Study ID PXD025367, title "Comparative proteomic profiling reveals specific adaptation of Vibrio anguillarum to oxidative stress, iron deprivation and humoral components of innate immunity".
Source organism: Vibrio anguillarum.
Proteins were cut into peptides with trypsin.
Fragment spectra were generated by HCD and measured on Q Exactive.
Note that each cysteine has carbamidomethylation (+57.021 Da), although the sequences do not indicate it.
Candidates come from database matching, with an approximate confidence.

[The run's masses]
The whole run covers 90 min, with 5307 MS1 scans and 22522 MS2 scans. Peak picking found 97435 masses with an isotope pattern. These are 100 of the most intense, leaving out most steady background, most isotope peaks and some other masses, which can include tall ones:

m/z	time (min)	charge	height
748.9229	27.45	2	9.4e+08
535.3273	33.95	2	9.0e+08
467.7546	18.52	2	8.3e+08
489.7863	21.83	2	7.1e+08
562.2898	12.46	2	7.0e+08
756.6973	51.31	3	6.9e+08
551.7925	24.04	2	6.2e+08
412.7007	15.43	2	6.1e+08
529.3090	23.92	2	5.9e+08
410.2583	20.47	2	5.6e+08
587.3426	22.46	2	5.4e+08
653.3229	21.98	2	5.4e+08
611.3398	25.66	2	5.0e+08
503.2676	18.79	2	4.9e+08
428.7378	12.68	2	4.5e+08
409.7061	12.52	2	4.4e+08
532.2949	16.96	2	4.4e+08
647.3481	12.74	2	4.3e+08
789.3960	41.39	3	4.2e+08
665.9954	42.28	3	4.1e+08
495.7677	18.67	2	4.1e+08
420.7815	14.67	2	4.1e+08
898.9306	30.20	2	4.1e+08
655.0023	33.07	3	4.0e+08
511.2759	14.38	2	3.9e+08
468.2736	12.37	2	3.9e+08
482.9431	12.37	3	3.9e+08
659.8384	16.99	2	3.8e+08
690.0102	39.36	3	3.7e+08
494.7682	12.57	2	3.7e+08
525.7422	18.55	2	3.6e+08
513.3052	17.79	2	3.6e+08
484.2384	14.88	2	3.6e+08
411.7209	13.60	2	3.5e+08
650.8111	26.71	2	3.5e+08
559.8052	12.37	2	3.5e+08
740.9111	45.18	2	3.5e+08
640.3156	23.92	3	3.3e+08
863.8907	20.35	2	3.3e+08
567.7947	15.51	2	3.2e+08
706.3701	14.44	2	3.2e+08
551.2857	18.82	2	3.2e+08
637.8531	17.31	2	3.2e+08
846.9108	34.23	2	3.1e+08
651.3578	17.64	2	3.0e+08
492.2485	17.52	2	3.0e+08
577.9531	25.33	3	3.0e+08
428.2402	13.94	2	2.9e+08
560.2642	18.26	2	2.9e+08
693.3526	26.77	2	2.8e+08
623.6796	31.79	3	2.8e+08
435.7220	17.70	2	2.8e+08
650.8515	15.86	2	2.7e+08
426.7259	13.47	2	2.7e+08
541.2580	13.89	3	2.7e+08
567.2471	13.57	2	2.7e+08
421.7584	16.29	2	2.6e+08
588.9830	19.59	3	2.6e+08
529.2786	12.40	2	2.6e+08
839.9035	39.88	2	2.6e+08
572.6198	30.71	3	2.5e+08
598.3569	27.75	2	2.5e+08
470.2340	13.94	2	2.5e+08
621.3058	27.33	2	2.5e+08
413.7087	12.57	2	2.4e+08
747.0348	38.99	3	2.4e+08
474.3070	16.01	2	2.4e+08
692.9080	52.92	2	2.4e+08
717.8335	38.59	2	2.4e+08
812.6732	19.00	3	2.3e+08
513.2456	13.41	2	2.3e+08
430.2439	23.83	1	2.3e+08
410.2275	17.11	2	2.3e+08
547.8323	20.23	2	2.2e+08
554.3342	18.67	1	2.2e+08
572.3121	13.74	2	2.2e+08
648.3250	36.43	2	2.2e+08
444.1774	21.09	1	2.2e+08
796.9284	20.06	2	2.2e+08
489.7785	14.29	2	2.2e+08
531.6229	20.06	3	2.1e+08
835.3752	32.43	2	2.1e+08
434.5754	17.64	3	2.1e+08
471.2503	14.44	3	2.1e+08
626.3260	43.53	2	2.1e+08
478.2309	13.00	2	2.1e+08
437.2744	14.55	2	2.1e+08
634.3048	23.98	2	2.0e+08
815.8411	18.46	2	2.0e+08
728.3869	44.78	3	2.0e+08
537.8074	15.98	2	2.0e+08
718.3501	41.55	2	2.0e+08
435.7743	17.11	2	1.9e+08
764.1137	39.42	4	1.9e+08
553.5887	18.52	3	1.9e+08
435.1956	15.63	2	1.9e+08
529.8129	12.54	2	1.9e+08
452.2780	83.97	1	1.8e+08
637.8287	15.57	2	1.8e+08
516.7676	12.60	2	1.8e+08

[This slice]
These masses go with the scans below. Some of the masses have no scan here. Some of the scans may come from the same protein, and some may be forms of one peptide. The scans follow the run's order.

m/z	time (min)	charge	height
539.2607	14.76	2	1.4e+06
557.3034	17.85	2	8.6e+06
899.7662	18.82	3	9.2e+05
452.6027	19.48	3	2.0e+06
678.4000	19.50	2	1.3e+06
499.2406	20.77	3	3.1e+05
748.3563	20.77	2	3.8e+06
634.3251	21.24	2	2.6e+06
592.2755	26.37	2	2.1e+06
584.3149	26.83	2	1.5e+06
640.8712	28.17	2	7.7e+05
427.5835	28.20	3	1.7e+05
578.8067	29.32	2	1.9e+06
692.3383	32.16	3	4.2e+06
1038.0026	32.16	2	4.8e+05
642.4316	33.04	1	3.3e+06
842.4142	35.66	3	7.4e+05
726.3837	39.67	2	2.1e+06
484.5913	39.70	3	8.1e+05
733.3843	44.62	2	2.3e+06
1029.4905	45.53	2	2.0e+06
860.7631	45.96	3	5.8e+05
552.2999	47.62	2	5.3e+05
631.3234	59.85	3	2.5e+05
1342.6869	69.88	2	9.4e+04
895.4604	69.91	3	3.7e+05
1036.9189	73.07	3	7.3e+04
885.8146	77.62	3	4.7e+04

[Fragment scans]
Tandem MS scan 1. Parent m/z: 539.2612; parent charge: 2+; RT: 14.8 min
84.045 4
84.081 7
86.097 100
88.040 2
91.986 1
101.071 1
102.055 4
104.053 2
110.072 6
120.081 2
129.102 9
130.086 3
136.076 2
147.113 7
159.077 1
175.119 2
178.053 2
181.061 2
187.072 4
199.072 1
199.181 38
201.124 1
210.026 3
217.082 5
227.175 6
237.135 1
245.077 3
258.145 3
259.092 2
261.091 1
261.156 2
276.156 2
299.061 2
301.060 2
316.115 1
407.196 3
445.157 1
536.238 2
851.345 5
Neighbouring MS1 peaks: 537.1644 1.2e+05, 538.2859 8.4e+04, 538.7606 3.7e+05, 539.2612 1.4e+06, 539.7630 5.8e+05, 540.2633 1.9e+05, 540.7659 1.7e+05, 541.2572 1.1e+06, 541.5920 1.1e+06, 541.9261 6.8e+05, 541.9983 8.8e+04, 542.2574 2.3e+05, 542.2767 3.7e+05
Peptide: IIGEEEMEK
Assignment confidence: near certain
Alternatives: none close
Protein: Probable cytosol aminopeptidase (pepA, A0A191W6A9)
Assigned peaks: {"84.045": "immonium E-H2O", "84.081": "immonium K-NH3", "86.097": "immonium L/I", "102.055": "immonium E", "104.053": "immonium M", "129.102": "y1-H2O", "130.086": "y1-NH3", "147.113": "y1", "159.077": "internal GE-CO", "187.072": "internal GE", "199.181": "a2", "227.175": "b2", "258.145": "y2-H2O", "259.092": "internal EE", "261.091": "internal EM", "276.156": "y2", "316.115": "internal GEE", "407.196": "y3", "445.157": "internal GEEE", "536.238": "y4", "851.345": "y7"}

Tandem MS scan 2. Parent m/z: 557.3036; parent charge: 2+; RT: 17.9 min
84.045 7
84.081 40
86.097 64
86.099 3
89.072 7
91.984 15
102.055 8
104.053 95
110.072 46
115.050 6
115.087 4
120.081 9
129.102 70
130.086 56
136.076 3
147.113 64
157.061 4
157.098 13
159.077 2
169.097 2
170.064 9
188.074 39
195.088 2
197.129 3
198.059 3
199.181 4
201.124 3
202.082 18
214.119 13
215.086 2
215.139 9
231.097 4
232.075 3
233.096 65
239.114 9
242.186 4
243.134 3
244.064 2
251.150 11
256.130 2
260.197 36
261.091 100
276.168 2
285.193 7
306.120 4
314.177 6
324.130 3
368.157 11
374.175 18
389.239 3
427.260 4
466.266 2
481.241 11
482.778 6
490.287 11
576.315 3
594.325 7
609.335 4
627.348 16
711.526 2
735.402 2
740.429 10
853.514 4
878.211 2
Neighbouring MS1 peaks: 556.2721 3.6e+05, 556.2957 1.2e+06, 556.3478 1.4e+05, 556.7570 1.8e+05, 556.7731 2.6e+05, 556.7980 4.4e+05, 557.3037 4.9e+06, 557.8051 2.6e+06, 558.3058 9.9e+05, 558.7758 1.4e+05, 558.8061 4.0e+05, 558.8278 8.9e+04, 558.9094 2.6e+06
Peptide: MELLHTEIK
Assignment confidence: toss-up
Alternatives: MEILHTEIK (toss-up)
These differ only by I and L, which have the same mass.
Protein: Acyl carrier protein (EAY07_03545, A0AAW4AD63)
Assigned peaks for the leading candidate: {"84.045": "immonium E-H2O", "84.081": "immonium K-NH3", "86.097": "immonium L/I", "102.055": "immonium E", "104.053": "immonium M", "110.072": "immonium H", "129.102": "y1-H2O", "130.086": "y1-NH3", "147.113": "y1", "215.139": "internal EL-CO", "231.097": "internal TE", "233.096": "a2", "239.114": "internal HT", "242.186": "y2-H2O", "243.134": "internal EL", "251.150": "internal LH", "260.197": "y2", "261.091": "b2", "314.177": "y5++", "368.157": "internal HTE", "374.175": "b3", "389.239": "y3", "427.260": "y7++", "481.241": "internal LHTE", "482.778": "y8-H2O++", "490.287": "y4", "609.335": "y5-H2O", "627.348": "y5", "740.429": "y6", "853.514": "y7"}

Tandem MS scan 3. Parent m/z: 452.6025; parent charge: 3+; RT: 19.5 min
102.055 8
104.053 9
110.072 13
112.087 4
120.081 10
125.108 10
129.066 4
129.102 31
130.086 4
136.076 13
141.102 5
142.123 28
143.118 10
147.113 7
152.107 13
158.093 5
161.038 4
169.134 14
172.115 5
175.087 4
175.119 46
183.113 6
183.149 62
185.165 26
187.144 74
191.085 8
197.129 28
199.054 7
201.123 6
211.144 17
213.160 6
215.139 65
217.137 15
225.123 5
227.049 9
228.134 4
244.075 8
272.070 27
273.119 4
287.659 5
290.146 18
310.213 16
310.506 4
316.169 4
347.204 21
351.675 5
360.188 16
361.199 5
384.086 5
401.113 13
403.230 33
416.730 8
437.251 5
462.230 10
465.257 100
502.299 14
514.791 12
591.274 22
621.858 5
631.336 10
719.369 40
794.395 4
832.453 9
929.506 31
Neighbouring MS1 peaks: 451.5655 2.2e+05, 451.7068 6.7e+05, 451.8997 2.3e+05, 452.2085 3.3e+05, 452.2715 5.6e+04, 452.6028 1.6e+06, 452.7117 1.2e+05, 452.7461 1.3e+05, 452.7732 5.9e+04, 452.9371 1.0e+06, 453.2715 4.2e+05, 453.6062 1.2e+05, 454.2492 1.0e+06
Peptide: LTLVPIKEDATR
Assignment confidence: near certain
Alternatives: none close
Protein: ABC transporter substrate-binding protein (EAY46_08560, A0ABR9Z4T9)
Assigned peaks: {"102.055": "immonium E", "112.087": "immonium R-NH3", "158.093": "y1-NH3", "175.119": "y1", "183.149": "internal PI-CO", "185.165": "internal LV-CO", "187.144": "a2", "197.129": "b2-H2O", "211.144": "internal PI", "213.160": "internal LV", "215.139": "b2", "310.213": "b3-H2O", "347.204": "y3", "351.675": "y6-NH3++", "360.188": "y6++", "416.730": "y7++", "462.230": "y4", "465.257": "y8++", "514.791": "y9++", "591.274": "y5", "621.858": "y11++", "719.369": "y6", "832.453": "y7", "929.506": "y8"}

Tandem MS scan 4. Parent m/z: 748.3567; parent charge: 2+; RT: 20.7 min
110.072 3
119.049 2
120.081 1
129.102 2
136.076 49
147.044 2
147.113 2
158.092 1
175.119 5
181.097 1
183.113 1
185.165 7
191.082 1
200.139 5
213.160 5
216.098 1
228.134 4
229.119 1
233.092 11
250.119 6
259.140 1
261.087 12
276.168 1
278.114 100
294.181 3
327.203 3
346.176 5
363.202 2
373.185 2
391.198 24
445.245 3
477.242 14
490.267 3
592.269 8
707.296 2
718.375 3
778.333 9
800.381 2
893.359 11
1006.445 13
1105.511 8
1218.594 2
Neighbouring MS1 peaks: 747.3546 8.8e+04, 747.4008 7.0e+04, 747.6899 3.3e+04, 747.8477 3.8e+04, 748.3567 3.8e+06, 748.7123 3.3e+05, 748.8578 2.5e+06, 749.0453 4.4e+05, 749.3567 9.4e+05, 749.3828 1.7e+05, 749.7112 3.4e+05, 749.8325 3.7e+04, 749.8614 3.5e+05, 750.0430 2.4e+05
Peptide: YNIVIDADDSNTR
Assignment confidence: near certain
Alternatives: none close
Protein: Acyl carrier protein (EAY07_03545, A0AAW4AD63)
Assigned peaks: {"136.076": "immonium Y", "158.092": "y1-NH3", "175.119": "y1", "185.165": "internal IV-CO", "200.139": "internal NI-CO", "213.160": "internal IV", "216.098": "internal NT", "228.134": "internal NI", "229.119": "internal ID", "250.119": "a2", "259.140": "y2-NH3", "261.087": "b2-NH3", "276.168": "y2", "278.114": "b2", "327.203": "internal NIV", "363.202": "a3", "373.185": "b3-H2O", "391.198": "b3", "477.242": "y4", "490.267": "b4", "592.269": "y5", "707.296": "y6", "718.375": "b6", "778.333": "y7", "893.359": "y8", "1006.445": "y9", "1105.511": "y10", "1218.594": "y11"}

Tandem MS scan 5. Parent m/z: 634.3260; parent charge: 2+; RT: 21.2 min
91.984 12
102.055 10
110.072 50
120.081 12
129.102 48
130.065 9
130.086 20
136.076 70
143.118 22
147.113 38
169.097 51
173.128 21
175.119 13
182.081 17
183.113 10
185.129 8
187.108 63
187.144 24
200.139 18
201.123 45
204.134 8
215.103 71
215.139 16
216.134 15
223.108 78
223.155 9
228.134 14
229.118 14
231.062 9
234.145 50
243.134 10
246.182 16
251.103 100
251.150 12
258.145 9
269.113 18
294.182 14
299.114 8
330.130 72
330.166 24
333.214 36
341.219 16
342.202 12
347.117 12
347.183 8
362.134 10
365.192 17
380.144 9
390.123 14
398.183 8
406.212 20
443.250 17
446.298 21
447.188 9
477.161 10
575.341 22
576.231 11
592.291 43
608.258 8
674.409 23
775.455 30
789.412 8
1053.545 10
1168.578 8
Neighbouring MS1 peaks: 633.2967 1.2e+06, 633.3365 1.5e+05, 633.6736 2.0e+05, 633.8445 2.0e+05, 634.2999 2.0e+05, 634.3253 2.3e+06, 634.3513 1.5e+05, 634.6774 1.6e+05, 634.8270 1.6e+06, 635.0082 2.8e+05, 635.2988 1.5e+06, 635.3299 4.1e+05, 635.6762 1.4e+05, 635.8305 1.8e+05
Peptide: VDDYTVEIVSK
Assignment confidence: near certain
Alternatives: none close
Protein: ABC transporter substrate-binding protein (EAY46_08560, A0ABR9Z4T9)
Assigned peaks: {"102.055": "immonium E", "129.102": "y1-H2O", "130.086": "y1-NH3", "136.076": "immonium Y", "147.113": "y1", "187.108": "a2", "215.103": "b2", "216.134": "y2-H2O", "234.145": "y2", "330.130": "b3", "330.166": "internal TVE", "333.214": "y3", "342.202": "internal VEI", "362.134": "internal DYT-H2O", "380.144": "internal DYT", "443.250": "internal TVEI", "446.298": "y4", "575.341": "y5", "576.231": "b5-H2O", "674.409": "y6", "775.455": "y7", "1053.545": "y9", "1168.578": "y10"}

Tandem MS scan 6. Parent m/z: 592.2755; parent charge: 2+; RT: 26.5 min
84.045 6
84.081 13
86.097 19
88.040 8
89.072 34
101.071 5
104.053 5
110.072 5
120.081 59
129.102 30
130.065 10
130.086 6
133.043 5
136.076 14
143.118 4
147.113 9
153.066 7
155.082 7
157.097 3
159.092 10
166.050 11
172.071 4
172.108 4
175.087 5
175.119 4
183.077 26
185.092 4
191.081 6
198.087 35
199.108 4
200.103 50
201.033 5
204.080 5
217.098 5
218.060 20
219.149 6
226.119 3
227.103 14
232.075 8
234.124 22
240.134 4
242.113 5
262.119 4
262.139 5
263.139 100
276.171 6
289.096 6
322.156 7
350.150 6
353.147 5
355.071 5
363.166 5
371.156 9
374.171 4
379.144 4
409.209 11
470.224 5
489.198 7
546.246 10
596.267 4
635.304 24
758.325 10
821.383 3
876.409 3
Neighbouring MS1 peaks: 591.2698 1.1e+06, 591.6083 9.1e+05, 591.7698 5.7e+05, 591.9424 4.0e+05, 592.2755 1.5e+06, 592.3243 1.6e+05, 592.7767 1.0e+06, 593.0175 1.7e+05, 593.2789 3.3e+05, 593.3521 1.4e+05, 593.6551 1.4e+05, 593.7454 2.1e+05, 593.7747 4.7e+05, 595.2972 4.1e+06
Peptide: AQYWPEFDK
Assignment confidence: near certain
Alternatives: none close
Protein: ABC transporter substrate-binding protein (EAY46_08560, A0ABR9Z4T9)
Assigned peaks: {"84.045": "immonium E-H2O", "84.081": "immonium K-NH3", "88.040": "immonium D", "101.071": "immonium Q", "120.081": "immonium F", "129.102": "y1-H2O", "130.086": "y1-NH3", "136.076": "immonium Y", "147.113": "y1", "159.092": "immonium W", "172.108": "a2", "183.077": "b2-NH3", "200.103": "b2", "262.139": "y2", "363.166": "b3", "374.171": "internal PEF", "409.209": "y3", "489.198": "internal PEFD", "635.304": "y5", "821.383": "y6"}

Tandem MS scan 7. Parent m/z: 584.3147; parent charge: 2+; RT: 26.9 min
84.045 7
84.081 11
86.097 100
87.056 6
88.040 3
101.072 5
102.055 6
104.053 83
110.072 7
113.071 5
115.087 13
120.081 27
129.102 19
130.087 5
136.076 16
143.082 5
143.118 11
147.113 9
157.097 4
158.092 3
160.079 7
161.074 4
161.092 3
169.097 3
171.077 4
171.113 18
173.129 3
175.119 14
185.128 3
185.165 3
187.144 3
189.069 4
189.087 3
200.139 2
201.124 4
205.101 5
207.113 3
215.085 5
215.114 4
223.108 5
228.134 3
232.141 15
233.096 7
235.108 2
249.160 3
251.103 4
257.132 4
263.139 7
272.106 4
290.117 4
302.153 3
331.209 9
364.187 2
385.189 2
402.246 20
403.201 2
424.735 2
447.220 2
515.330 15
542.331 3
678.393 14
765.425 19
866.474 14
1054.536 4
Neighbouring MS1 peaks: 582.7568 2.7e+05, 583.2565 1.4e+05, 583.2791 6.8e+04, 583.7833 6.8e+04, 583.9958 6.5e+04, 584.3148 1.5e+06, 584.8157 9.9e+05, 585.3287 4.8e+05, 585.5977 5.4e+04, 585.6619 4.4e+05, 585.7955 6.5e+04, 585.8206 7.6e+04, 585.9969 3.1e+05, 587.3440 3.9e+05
Peptide: LGMTSYLAVGR
Assignment confidence: near certain
Alternatives: none close
Protein: Probable cytosol aminopeptidase (pepA, A0A191W6A9)
Assigned peaks: {"86.097": "immonium L/I", "104.053": "immonium M", "129.102": "internal VG-CO", "136.076": "immonium Y", "143.118": "a2", "157.097": "internal VG", "158.092": "y1-NH3", "161.074": "internal GM-CO", "161.092": "internal TS-CO", "171.077": "internal TS-H2O", "171.113": "b2", "175.119": "y1", "185.128": "internal LA", "189.069": "internal GM", "189.087": "internal TS", "205.101": "internal MT-CO", "215.085": "internal MT-H2O", "215.114": "y2-NH3", "223.108": "internal SY-CO", "228.134": "internal AVG", "232.141": "y2", "233.096": "internal MT", "251.103": "internal SY", "272.106": "internal GMT-H2O", "290.117": "internal GMT", "302.153": "b3", "331.209": "y3", "364.187": "internal SYL", "385.189": "b4-H2O", "402.246": "y4", "403.201": "b4", "424.735": "y8-H2O++", "515.330": "y5", "678.393": "y6", "765.425": "y7", "866.474": "y8", "1054.536": "y10"}

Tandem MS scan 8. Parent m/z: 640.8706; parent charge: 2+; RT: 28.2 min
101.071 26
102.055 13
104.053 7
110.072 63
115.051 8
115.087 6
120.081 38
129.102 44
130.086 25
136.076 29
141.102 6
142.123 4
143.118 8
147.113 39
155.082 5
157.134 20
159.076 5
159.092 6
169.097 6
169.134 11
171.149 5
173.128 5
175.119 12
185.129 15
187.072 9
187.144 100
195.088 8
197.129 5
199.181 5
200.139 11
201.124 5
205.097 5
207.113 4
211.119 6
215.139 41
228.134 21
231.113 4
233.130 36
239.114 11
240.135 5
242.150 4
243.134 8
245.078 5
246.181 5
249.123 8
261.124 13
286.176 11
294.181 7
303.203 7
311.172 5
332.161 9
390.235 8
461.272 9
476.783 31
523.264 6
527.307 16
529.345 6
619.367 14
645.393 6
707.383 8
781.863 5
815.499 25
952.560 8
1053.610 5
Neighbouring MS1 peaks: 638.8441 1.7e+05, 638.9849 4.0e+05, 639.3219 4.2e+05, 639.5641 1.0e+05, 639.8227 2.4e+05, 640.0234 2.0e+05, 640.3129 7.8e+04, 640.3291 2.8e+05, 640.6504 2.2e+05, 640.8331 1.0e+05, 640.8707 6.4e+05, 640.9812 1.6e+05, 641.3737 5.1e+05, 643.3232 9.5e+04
Peptide: (carb)-AITHGLAIASGVK
Assignment confidence: very likely
Alternatives: none close
Protein: Probable cytosol aminopeptidase (pepA, A0A191W6A9)
Assigned peaks: {"110.072": "immonium H", "115.051": "b1", "129.102": "y1-H2O", "130.086": "y1-NH3", "147.113": "y1", "200.139": "a2", "228.134": "b2", "242.150": "internal GLA", "246.181": "y2", "286.176": "y3-NH3", "303.203": "y3", "311.172": "b3-H2O", "390.235": "y4", "461.272": "y5", "476.783": "y10++", "523.264": "b5", "527.307": "y11++", "645.393": "y7", "707.383": "b7", "815.499": "y9", "952.560": "y10", "1053.610": "y11"}

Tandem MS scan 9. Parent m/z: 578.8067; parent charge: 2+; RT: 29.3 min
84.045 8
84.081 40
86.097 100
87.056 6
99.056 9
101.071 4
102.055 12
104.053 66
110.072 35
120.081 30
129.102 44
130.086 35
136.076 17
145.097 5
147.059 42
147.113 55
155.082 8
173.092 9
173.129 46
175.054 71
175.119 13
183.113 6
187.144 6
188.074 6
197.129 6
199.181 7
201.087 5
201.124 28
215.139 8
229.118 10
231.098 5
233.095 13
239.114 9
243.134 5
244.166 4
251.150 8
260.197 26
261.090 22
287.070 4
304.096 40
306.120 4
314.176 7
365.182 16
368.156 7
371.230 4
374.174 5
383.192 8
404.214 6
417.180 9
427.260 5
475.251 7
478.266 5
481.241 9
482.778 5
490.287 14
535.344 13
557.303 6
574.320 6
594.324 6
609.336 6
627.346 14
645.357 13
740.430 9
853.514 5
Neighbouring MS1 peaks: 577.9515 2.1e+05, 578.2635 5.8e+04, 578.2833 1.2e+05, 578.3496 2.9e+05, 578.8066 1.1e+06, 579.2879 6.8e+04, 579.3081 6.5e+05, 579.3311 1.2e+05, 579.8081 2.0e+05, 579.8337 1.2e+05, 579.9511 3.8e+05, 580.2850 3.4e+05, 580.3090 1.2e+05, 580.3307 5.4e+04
Peptide: (carb)-MELLHTEIK
Assignment confidence: toss-up
Alternatives: (carb)-MEILHTEIK (toss-up)
These differ only by I and L, which have the same mass.
Protein: Acyl carrier protein (EAY07_03545, A0AAW4AD63)
Assigned peaks for the leading candidate: {"84.045": "immonium E-H2O", "84.081": "immonium K-NH3", "86.097": "immonium L/I", "102.055": "immonium E", "104.053": "immonium M", "110.072": "immonium H", "129.102": "y1-H2O", "130.086": "y1-NH3", "147.059": "a1", "147.113": "y1", "175.054": "b1", "215.139": "internal EL-CO", "231.098": "internal TE", "239.114": "internal HT", "243.134": "internal EL", "251.150": "internal LH", "260.197": "y2", "304.096": "b2", "314.176": "y5++", "368.156": "internal HTE", "371.230": "y3-H2O", "417.180": "b3", "427.260": "y7++", "481.241": "internal LHTE", "482.778": "y8-H2O++", "490.287": "y4", "609.336": "y5-H2O", "627.346": "y5", "740.430": "y6", "853.514": "y7"}

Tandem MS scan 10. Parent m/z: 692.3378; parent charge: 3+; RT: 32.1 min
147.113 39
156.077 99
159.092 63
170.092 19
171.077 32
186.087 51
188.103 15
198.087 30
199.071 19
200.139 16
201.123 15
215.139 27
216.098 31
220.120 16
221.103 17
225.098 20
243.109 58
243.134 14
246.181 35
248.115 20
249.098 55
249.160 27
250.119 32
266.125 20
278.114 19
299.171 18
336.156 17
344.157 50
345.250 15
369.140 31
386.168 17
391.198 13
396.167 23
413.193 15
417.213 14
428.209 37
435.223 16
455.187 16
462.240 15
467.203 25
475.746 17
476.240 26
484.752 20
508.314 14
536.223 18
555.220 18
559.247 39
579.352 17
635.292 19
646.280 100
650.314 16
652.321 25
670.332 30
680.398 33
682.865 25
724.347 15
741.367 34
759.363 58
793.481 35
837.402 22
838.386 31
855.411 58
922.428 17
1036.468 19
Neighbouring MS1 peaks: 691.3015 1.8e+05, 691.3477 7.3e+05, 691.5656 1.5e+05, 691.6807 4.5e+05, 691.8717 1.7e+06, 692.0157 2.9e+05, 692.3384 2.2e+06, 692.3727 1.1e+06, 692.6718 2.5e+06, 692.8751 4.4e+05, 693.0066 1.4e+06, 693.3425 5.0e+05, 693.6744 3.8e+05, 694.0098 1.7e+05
Peptide: QHFASVANLANYISSQTSH
Assignment confidence: near certain
Alternatives: none close
Protein: Acyl carrier protein (EAY07_03545, A0AAW4AD63)
Assigned peaks: {"156.077": "y1", "186.087": "internal AN", "201.123": "internal IS", "225.098": "y2-H2O", "243.109": "y2", "248.115": "b2-H2O", "249.098": "b2-NH3", "250.119": "internal NY-CO", "266.125": "b2", "278.114": "internal NY", "299.171": "internal ANL", "344.157": "y3", "391.198": "internal NYI", "396.167": "b3-NH3", "413.193": "b3", "428.209": "b8++", "455.187": "y4-NH3", "467.203": "b4-NH3", "475.746": "b9-H2O++", "476.240": "b9-NH3++", "484.752": "b9++", "559.247": "y5", "646.280": "y6", "650.314": "b12-NH3++", "652.321": "b6-H2O", "670.332": "b6", "724.347": "b7-NH3", "741.367": "b7", "759.363": "y7", "837.402": "b8-H2O", "838.386": "b8-NH3", "855.411": "b8", "922.428": "y8", "1036.468": "y9"}
Probably mixed in: QSSTWLTAYVVK, 2+, precursor 691.87. Ions: y1 147.113, b2 216.098, y2 246.181, y3 345.250, y4 508.314, y5 579.352, y6 680.398, y7 793.481

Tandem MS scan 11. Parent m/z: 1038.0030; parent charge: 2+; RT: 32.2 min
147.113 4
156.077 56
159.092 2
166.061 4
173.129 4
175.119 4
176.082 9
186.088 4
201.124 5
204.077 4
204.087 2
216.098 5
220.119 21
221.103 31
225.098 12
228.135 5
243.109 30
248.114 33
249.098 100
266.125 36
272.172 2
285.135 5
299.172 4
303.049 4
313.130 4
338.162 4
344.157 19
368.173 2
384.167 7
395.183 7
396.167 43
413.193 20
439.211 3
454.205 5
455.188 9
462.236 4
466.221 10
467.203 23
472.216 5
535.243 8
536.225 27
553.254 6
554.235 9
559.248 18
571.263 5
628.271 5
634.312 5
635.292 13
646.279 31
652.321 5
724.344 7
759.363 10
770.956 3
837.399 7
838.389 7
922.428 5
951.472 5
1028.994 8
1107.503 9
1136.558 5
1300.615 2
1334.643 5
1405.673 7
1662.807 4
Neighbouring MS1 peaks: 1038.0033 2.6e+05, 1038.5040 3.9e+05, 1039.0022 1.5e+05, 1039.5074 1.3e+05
Same neutral mass as scan 10, at another charge and at about the same time. Shared peaks include scan 10's b3, y1, y2, y3, y5, y6, y7 and y8.
Peptide: QHFASVANLANYISSQTSH
Assignment confidence: near certain
Alternatives: none close
Protein: Acyl carrier protein (EAY07_03545, A0AAW4AD63)
Assigned peaks: {"156.077": "y1", "173.129": "internal IS-CO", "186.088": "internal AN", "201.124": "internal IS", "216.098": "internal SQ", "225.098": "y2-H2O", "228.135": "internal NL", "243.109": "y2", "248.114": "b2-H2O", "249.098": "b2-NH3", "266.125": "b2", "285.135": "internal HF", "299.172": "internal ANL", "344.157": "y3", "395.183": "b3-H2O", "396.167": "b3-NH3", "413.193": "b3", "454.205": "y4-H2O", "455.188": "y4-NH3", "462.236": "internal LANY", "466.221": "b4-H2O", "467.203": "b4-NH3", "472.216": "y4", "553.254": "b5-H2O", "554.235": "b5-NH3", "559.248": "y5", "571.263": "b5", "628.271": "y6-H2O", "646.279": "y6", "652.321": "b6-H2O", "724.344": "b7-NH3", "759.363": "y7", "837.399": "b8-H2O", "838.389": "b8-NH3", "922.428": "y8", "951.472": "b9-NH3", "1028.994": "p-H2O++", "1107.503": "y10", "1136.558": "b11-NH3", "1334.643": "y12", "1405.673": "y13", "1662.807": "y16"}

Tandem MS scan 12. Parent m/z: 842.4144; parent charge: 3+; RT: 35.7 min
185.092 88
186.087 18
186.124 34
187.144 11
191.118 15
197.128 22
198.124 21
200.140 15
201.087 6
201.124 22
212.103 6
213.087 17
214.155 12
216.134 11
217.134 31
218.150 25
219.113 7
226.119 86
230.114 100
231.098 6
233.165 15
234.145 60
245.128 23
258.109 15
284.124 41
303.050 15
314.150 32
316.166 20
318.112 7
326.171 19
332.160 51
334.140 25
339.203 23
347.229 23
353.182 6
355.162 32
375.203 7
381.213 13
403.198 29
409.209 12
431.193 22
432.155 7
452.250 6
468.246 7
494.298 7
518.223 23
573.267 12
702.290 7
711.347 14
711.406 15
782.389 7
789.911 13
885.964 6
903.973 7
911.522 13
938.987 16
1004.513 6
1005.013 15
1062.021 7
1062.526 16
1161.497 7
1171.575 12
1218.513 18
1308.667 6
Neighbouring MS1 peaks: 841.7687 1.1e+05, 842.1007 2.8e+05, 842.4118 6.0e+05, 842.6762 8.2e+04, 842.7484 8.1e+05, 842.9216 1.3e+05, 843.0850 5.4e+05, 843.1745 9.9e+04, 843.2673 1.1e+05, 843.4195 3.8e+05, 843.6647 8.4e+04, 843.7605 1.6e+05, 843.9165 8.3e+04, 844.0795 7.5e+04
Peptide: SPFADMANIGGRPGGTITAGCFLSK
Assignment confidence: near certain
Alternatives: none close
Protein: Probable cytosol aminopeptidase (pepA, A0A191W6A9)
Assigned peaks: {"185.092": "b2", "212.103": "internal PGG", "216.134": "y2-H2O", "230.114": "internal TAG", "234.145": "y2", "314.150": "b3-H2O", "316.166": "internal PFA", "318.112": "internal ADM", "332.160": "b3", "334.140": "internal FAD", "347.229": "y3", "375.203": "a4", "403.198": "b4", "431.193": "internal PFAD", "432.155": "internal DMAN", "494.298": "y4", "518.223": "b5", "702.290": "b7-H2O", "711.347": "y6", "782.389": "y7", "789.911": "y16++", "938.987": "y19++", "1004.513": "y20++", "1062.021": "y21++", "1062.526": "y21++ M+1", "1308.667": "y13"}

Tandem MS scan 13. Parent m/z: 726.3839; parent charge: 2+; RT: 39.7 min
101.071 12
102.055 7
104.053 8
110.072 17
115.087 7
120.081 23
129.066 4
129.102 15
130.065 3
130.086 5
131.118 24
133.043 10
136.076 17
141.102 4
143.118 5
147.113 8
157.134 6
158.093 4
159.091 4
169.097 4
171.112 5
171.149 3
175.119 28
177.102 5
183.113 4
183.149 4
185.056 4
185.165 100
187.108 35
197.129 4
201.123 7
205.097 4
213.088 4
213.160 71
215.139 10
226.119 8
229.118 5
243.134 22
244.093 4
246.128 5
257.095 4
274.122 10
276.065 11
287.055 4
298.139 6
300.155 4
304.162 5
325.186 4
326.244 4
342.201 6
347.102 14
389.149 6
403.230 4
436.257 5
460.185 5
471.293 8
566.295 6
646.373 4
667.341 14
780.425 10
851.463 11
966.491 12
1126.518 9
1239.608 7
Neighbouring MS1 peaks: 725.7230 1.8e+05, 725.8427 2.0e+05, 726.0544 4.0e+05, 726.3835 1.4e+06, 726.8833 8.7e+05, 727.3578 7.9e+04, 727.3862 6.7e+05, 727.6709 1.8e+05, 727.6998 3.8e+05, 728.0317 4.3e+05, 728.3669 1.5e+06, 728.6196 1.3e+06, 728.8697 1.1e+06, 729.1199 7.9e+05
Peptide: LVLCDALTYVER
Assignment confidence: near certain
Alternatives: none close
Protein: Probable cytosol aminopeptidase (pepA, A0A191W6A9)
Assigned peaks: {"102.055": "immonium E", "133.043": "immonium C(cam)", "136.076": "immonium Y", "158.093": "y1-NH3", "175.119": "y1", "185.165": "a2", "197.129": "internal LT-H2O", "201.123": "internal VE-CO", "213.160": "b2", "215.139": "internal LT", "229.118": "internal VE", "246.128": "internal LC-CO", "274.122": "internal LC", "276.065": "internal CD", "300.155": "internal DAL", "304.162": "y2", "326.244": "b3", "347.102": "internal CDA", "389.149": "internal LCD", "403.230": "y3", "460.185": "internal LCDA", "566.295": "y4", "667.341": "y5", "780.425": "y6", "851.463": "y7", "966.491": "y8", "1126.518": "y9", "1239.608": "y10"}

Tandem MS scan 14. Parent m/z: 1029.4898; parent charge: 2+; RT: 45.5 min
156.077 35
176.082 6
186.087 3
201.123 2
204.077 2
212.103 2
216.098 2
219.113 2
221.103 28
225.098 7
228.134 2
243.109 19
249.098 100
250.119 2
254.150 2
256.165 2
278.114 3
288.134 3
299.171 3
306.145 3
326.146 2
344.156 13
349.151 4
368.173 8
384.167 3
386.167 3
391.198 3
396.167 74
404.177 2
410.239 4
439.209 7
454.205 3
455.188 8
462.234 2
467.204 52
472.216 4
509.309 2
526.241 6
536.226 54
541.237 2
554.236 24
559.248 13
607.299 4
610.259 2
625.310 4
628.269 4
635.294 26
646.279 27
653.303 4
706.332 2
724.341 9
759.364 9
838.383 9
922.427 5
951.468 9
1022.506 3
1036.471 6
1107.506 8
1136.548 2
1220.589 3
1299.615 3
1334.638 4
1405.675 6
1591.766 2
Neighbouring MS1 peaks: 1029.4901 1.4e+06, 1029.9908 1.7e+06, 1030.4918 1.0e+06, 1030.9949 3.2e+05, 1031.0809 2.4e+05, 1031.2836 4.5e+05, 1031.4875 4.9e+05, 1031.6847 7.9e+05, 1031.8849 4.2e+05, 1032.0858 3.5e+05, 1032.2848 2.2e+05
Compared with scan 11, this peptide measures about 17.03 Da lighter. Recurring here: that scan's y4, y5, y6, y7, y8, y10, y12 and y13. Moved by the same mass: scan 11's b2 to 249.098, b3 to 396.167, b5 to 554.236.
Peptide: (pyro)-QHFASVANLANYISSQTSH
Assignment confidence: near certain
Alternatives: none close
Protein: Acyl carrier protein (EAY07_03545, A0AAW4AD63)
Assigned peaks: {"156.077": "y1", "186.087": "internal AN", "201.123": "internal IS", "216.098": "internal SQ", "219.113": "internal FA", "221.103": "a2", "225.098": "y2-H2O", "228.134": "internal NL", "243.109": "y2", "249.098": "b2", "250.119": "internal NY-CO", "278.114": "internal NY", "288.134": "internal FAS-H2O", "299.171": "internal ANL", "306.145": "internal FAS", "326.146": "y3-H2O", "344.156": "y3", "349.151": "internal ANY", "368.173": "a3", "391.198": "internal NYI", "396.167": "b3", "404.177": "internal SSQT", "439.209": "a4", "454.205": "y4-H2O", "455.188": "y4-NH3", "462.234": "internal LANY", "467.204": "b4", "472.216": "y4", "526.241": "a5", "536.226": "b5-H2O", "541.237": "y5-H2O", "554.236": "b5", "559.248": "y5", "625.310": "a6", "628.269": "y6-H2O", "635.294": "b6-H2O", "646.279": "y6", "653.303": "b6", "706.332": "b7-H2O", "724.341": "b7", "759.364": "y7", "838.383": "b8", "922.427": "y8", "951.468": "b9", "1022.506": "b10", "1036.471": "y9", "1107.506": "y10", "1136.548": "b11", "1220.589": "y11", "1299.615": "b12", "1334.638": "y12", "1405.675": "y13", "1591.766": "y15"}

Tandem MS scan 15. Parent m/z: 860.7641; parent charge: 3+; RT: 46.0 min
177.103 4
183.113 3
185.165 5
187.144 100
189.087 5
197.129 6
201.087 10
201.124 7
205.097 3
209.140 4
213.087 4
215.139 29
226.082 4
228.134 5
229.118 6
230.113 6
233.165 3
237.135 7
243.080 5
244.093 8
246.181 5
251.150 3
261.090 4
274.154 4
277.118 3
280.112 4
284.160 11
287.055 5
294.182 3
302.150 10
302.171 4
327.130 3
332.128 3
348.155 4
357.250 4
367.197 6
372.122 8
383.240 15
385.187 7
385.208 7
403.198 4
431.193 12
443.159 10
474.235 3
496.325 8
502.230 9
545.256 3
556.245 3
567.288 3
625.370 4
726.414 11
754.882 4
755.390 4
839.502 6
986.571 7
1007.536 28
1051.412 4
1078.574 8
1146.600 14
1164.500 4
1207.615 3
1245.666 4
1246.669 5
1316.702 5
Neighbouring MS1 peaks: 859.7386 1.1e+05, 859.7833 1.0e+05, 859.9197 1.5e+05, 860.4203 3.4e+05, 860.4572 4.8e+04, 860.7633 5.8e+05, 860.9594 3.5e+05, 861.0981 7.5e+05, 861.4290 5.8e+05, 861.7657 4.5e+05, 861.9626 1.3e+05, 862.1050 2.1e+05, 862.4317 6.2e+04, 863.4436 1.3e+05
Peptide: TISTLNETGSMEAVCFLTELHVK
Assignment confidence: near certain
Alternatives: none close
Protein: Probable cytosol aminopeptidase (pepA, A0A191W6A9)
Assigned peaks: {"183.113": "internal IS-H2O", "187.144": "a2", "189.087": "internal ST", "197.129": "b2-H2O", "201.087": "internal EA", "201.124": "internal IS", "209.140": "internal HV-CO", "215.139": "b2", "226.082": "internal NE-H2O", "228.134": "internal LN", "237.135": "internal HV", "243.080": "internal ME-H2O", "244.093": "internal NE", "246.181": "y2", "251.150": "internal LH", "261.090": "internal ME", "284.160": "b3-H2O", "302.171": "b3", "332.128": "internal MEA", "383.240": "y3", "385.208": "b4-H2O", "431.193": "internal MEAV", "496.325": "y4", "625.370": "y5", "726.414": "y6", "839.502": "y7", "986.571": "y8", "1146.600": "y9", "1245.666": "y10", "1246.669": "y10 M+1", "1316.702": "y11"}

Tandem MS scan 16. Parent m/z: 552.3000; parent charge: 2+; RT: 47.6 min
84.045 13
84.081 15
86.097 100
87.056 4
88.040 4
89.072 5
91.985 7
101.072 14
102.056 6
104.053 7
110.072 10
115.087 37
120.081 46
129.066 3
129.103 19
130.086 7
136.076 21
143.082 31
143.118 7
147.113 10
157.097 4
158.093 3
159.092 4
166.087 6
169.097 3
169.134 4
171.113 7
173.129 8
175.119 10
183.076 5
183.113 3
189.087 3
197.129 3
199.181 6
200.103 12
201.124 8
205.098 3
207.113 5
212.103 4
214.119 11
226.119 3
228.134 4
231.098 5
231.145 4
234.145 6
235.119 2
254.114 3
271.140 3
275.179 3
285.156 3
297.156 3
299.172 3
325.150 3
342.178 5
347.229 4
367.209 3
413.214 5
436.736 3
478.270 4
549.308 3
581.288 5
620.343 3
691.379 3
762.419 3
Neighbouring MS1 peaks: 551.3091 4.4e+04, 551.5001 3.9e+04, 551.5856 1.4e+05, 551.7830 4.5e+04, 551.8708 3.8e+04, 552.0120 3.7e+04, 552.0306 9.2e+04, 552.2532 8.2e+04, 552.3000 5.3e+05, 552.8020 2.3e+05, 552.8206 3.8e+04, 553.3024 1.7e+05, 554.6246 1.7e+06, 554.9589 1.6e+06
Peptide: (carb)-VAQAAAAMLSK
Assignment confidence: very likely
Alternatives: none close
Protein: ABC transporter substrate-binding protein (EAY46_08560, A0ABR9Z4T9)
Assigned peaks: {"84.045": "immonium Q-NH3", "84.081": "immonium K-NH3", "86.097": "immonium L/I", "101.072": "immonium Q", "104.053": "immonium M", "115.087": "a1", "129.103": "y1-H2O", "130.086": "y1-NH3", "143.082": "b1", "147.113": "y1", "173.129": "internal LS-CO", "183.113": "internal LS-H2O", "200.103": "internal AQ", "201.124": "internal LS", "214.119": "b2", "234.145": "y2", "271.140": "internal AQA", "285.156": "internal AAAA", "325.150": "b3-NH3", "342.178": "b3", "347.229": "y3", "413.214": "b4", "436.736": "y9-H2O++", "478.270": "y4", "549.308": "y5", "620.343": "y6", "691.379": "y7", "762.419": "y8"}

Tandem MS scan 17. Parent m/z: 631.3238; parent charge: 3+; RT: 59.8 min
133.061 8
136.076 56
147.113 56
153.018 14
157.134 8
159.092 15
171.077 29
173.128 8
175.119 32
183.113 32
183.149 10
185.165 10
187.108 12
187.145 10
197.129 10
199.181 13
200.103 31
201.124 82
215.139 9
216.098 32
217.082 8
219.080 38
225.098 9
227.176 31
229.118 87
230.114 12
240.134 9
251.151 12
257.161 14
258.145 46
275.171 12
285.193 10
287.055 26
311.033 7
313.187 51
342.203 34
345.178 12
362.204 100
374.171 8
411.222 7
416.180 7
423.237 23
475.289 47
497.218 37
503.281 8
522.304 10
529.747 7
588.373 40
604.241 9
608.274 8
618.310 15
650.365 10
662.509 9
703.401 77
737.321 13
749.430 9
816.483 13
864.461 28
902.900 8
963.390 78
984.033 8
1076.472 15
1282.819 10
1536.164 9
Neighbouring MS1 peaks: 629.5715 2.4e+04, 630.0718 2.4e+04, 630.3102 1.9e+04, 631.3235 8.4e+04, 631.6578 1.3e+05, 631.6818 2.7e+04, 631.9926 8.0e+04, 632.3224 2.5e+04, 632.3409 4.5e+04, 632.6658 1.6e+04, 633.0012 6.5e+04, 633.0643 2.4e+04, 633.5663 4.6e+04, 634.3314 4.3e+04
Peptide: DMLHSYTDLLDLLSQK
Assignment confidence: near certain
Alternatives: none close
Protein: Anguibactin system regulator (angR, P0DJH0)
Assigned peaks: {"136.076": "immonium Y", "147.113": "y1", "173.128": "internal LS-CO", "183.113": "internal LS-H2O", "199.181": "internal LL-CO", "201.124": "internal LS", "216.098": "internal SQ", "217.082": "internal TD", "219.080": "a2", "225.098": "internal HS", "227.176": "internal LL", "229.118": "internal DL", "251.151": "internal LH", "257.161": "y2-H2O", "258.145": "y2-NH3", "275.171": "y2", "342.203": "internal DLL", "345.178": "y3-NH3", "362.204": "y3", "475.289": "y4", "497.218": "b4", "588.373": "y5", "703.401": "y6", "816.483": "y7", "963.390": "b8", "1076.472": "b9"}

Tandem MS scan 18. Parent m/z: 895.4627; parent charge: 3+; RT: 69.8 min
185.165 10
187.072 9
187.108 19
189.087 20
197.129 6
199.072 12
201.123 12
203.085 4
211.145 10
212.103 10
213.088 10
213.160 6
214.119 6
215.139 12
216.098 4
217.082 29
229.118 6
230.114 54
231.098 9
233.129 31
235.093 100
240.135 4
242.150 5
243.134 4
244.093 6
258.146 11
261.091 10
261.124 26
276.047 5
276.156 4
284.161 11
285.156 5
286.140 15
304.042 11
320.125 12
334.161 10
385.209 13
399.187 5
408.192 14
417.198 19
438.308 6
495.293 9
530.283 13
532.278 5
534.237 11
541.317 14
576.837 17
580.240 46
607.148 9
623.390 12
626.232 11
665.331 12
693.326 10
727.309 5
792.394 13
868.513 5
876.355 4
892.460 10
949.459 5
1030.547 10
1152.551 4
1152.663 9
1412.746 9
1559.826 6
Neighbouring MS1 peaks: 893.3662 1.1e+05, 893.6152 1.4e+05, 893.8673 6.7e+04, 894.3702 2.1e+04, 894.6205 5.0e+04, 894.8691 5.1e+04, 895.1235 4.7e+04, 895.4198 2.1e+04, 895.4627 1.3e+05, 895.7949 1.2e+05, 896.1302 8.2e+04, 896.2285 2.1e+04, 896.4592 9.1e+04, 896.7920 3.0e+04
Peptide: STLDIKPIVNAMEFPYFGDLVVSE
Assignment confidence: very likely
Alternatives: none close
Protein: ABC transporter substrate-binding protein (EAY46_08560, A0ABR9Z4T9)
Assigned peaks: {"189.087": "b2", "217.082": "y2-H2O", "235.093": "y2", "284.161": "b3-H2O", "285.156": "internal VNA", "286.140": "internal GDL", "320.125": "internal FGD", "334.161": "y3", "385.209": "internal GDLV", "399.187": "b4-H2O", "408.192": "internal FPY", "417.198": "b4", "438.308": "internal KPIV", "495.293": "internal PIVNA", "530.283": "b5", "541.317": "b10++", "576.837": "b11++", "580.240": "internal PYFGD", "693.326": "internal PYFGDL", "868.513": "b8", "1152.663": "b11", "1412.746": "b13", "1559.826": "b14"}

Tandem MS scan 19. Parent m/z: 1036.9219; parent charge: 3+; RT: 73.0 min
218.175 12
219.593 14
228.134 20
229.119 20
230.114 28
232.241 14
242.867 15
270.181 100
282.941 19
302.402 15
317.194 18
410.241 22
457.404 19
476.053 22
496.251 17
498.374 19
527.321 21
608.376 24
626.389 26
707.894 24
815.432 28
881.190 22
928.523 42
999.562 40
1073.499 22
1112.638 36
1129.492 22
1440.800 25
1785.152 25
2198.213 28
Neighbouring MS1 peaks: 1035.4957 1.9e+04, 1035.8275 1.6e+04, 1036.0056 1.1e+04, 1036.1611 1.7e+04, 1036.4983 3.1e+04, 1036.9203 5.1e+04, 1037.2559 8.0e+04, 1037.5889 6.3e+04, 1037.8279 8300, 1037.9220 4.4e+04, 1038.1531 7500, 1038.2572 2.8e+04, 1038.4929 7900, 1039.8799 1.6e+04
Peptide: VVAIGSVVGTIQSISEQTNLLALNAAIEAAR
Assignment confidence: very likely
Alternatives: none close
Protein: Methyl-accepting chemotaxis protein (ERJ77_13475, A0A378MLP2)
Assigned peaks: {"228.134": "internal NL", "230.114": "internal QT", "270.181": "b3", "317.194": "y3", "527.321": "b6", "608.376": "b7-H2O", "626.389": "b7", "815.432": "y8", "928.523": "y9", "999.562": "y10", "1112.638": "y11", "1440.800": "y14"}

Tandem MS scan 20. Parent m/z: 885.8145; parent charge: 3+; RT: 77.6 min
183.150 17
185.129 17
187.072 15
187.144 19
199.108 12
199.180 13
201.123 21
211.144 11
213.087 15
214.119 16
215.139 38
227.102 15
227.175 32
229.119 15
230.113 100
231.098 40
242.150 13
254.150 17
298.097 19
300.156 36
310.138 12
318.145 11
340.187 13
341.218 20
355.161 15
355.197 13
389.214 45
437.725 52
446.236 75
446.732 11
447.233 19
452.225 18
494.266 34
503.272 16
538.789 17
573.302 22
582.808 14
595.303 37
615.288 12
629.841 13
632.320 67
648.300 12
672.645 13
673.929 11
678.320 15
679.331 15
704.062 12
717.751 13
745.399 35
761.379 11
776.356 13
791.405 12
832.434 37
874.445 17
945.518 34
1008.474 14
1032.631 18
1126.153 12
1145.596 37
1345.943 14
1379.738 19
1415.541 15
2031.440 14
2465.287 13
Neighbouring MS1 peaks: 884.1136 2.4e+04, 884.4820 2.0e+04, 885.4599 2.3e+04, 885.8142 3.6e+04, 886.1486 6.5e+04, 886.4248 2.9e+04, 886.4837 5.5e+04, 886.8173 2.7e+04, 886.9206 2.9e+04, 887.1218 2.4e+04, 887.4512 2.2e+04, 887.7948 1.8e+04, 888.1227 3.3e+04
Peptide: HNVTPEITLASIFSTVLSLWGNQK
Assignment confidence: near certain
Alternatives: none close
Protein: Anguibactin system regulator (angR, P0DJH0)
Assigned peaks: {"185.129": "internal LA", "187.144": "internal IT-CO", "199.108": "internal TP", "201.123": "internal VT", "214.119": "internal NV", "215.139": "internal IT", "227.102": "internal PE", "340.187": "internal PEI", "389.214": "y3", "437.725": "b8-H2O++", "446.236": "y4", "446.732": "b8++", "452.225": "b4", "494.266": "b9-H2O++", "503.272": "b9++", "538.789": "b10++", "573.302": "b11-H2O++", "615.288": "y5-NH3", "629.841": "b12-H2O++", "632.320": "y5", "678.320": "b6", "745.399": "y6", "791.405": "b7", "832.434": "y7", "874.445": "b8-H2O", "945.518": "y8", "1145.596": "b11-H2O", "1379.738": "y12"}

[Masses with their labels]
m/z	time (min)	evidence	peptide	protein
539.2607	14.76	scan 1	IIGEEEMEK	pepA
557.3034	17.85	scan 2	MELLHTEIK (I or L uncertain)	Acyl carrier protein (A0AAW4AD63)
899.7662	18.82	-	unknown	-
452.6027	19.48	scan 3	LTLVPIKEDATR	ABC transporter substrate-binding protein (A0ABR9Z4T9)
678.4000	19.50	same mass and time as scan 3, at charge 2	LTLVPIKEDATR	ABC transporter substrate-binding protein (A0ABR9Z4T9)
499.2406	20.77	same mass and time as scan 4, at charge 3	YNIVIDADDSNTR	Acyl carrier protein (A0AAW4AD63)
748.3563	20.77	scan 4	YNIVIDADDSNTR	Acyl carrier protein (A0AAW4AD63)
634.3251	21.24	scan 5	VDDYTVEIVSK	ABC transporter substrate-binding protein (A0ABR9Z4T9)
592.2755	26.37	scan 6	AQYWPEFDK	ABC transporter substrate-binding protein (A0ABR9Z4T9)
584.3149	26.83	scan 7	LGMTSYLAVGR	pepA
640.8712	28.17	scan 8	(carb)-AITHGLAIASGVK	pepA
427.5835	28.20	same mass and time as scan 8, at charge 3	(carb)-AITHGLAIASGVK	pepA
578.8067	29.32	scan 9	(carb)-MELLHTEIK (I or L uncertain)	Acyl carrier protein (A0AAW4AD63)
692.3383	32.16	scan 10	QHFASVANLANYISSQTSH	Acyl carrier protein (A0AAW4AD63)
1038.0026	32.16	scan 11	QHFASVANLANYISSQTSH	Acyl carrier protein (A0AAW4AD63)
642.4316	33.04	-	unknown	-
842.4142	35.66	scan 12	SPFADMANIGGRPGGTITAGCFLSK	pepA
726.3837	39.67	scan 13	LVLCDALTYVER	pepA
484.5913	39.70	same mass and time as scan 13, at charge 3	LVLCDALTYVER	pepA
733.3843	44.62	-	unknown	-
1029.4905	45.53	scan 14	(pyro)-QHFASVANLANYISSQTSH	Acyl carrier protein (A0AAW4AD63)
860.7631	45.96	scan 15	TISTLNETGSMEAVCFLTELHVK	pepA
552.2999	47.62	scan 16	(carb)-VAQAAAAMLSK	ABC transporter substrate-binding protein (A0ABR9Z4T9)
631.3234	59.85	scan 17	DMLHSYTDLLDLLSQK	angR
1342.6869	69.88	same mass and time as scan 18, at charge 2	STLDIKPIVNAMEFPYFGDLVVSE	ABC transporter substrate-binding protein (A0ABR9Z4T9)
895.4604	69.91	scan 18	STLDIKPIVNAMEFPYFGDLVVSE	ABC transporter substrate-binding protein (A0ABR9Z4T9)
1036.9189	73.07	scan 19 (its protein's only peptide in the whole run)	VVAIGSVVGTIQSISEQTNLLALNAAIEAAR	Methyl-accepting chemotaxis protein (A0A378MLP2) (rests on one peptide)
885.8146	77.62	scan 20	HNVTPEITLASIFSTVLSLWGNQK	angR

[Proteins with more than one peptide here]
- Scans 1, 7, 8, 12, 13 and 15: 6 peptides of Probable cytosol aminopeptidase (pepA, A0A191W6A9). These scans cover residues 96-118, 173-185, 221-240, 356-367 and 431-455 of its 502 residues.
- Scans 2, 4, 9, 10, 11 and 14: 3 peptides of Acyl carrier protein (EAY07_03545, A0AAW4AD63). These scans cover residues 1-9 and 55-86 of its 86 residues.
- Scans 3, 5, 6, 16 and 18: 5 peptides of ABC transporter substrate-binding protein (EAY46_08560, A0ABR9Z4T9). These scans cover residues 130-140, 223-234, 370-380, 393-401 and 495-518 of its 518 residues.
- Scans 17 and 20: 2 peptides of Anguibactin system regulator (angR, P0DJH0). These scans cover residues 246-269 and 404-419 of its 1048 residues.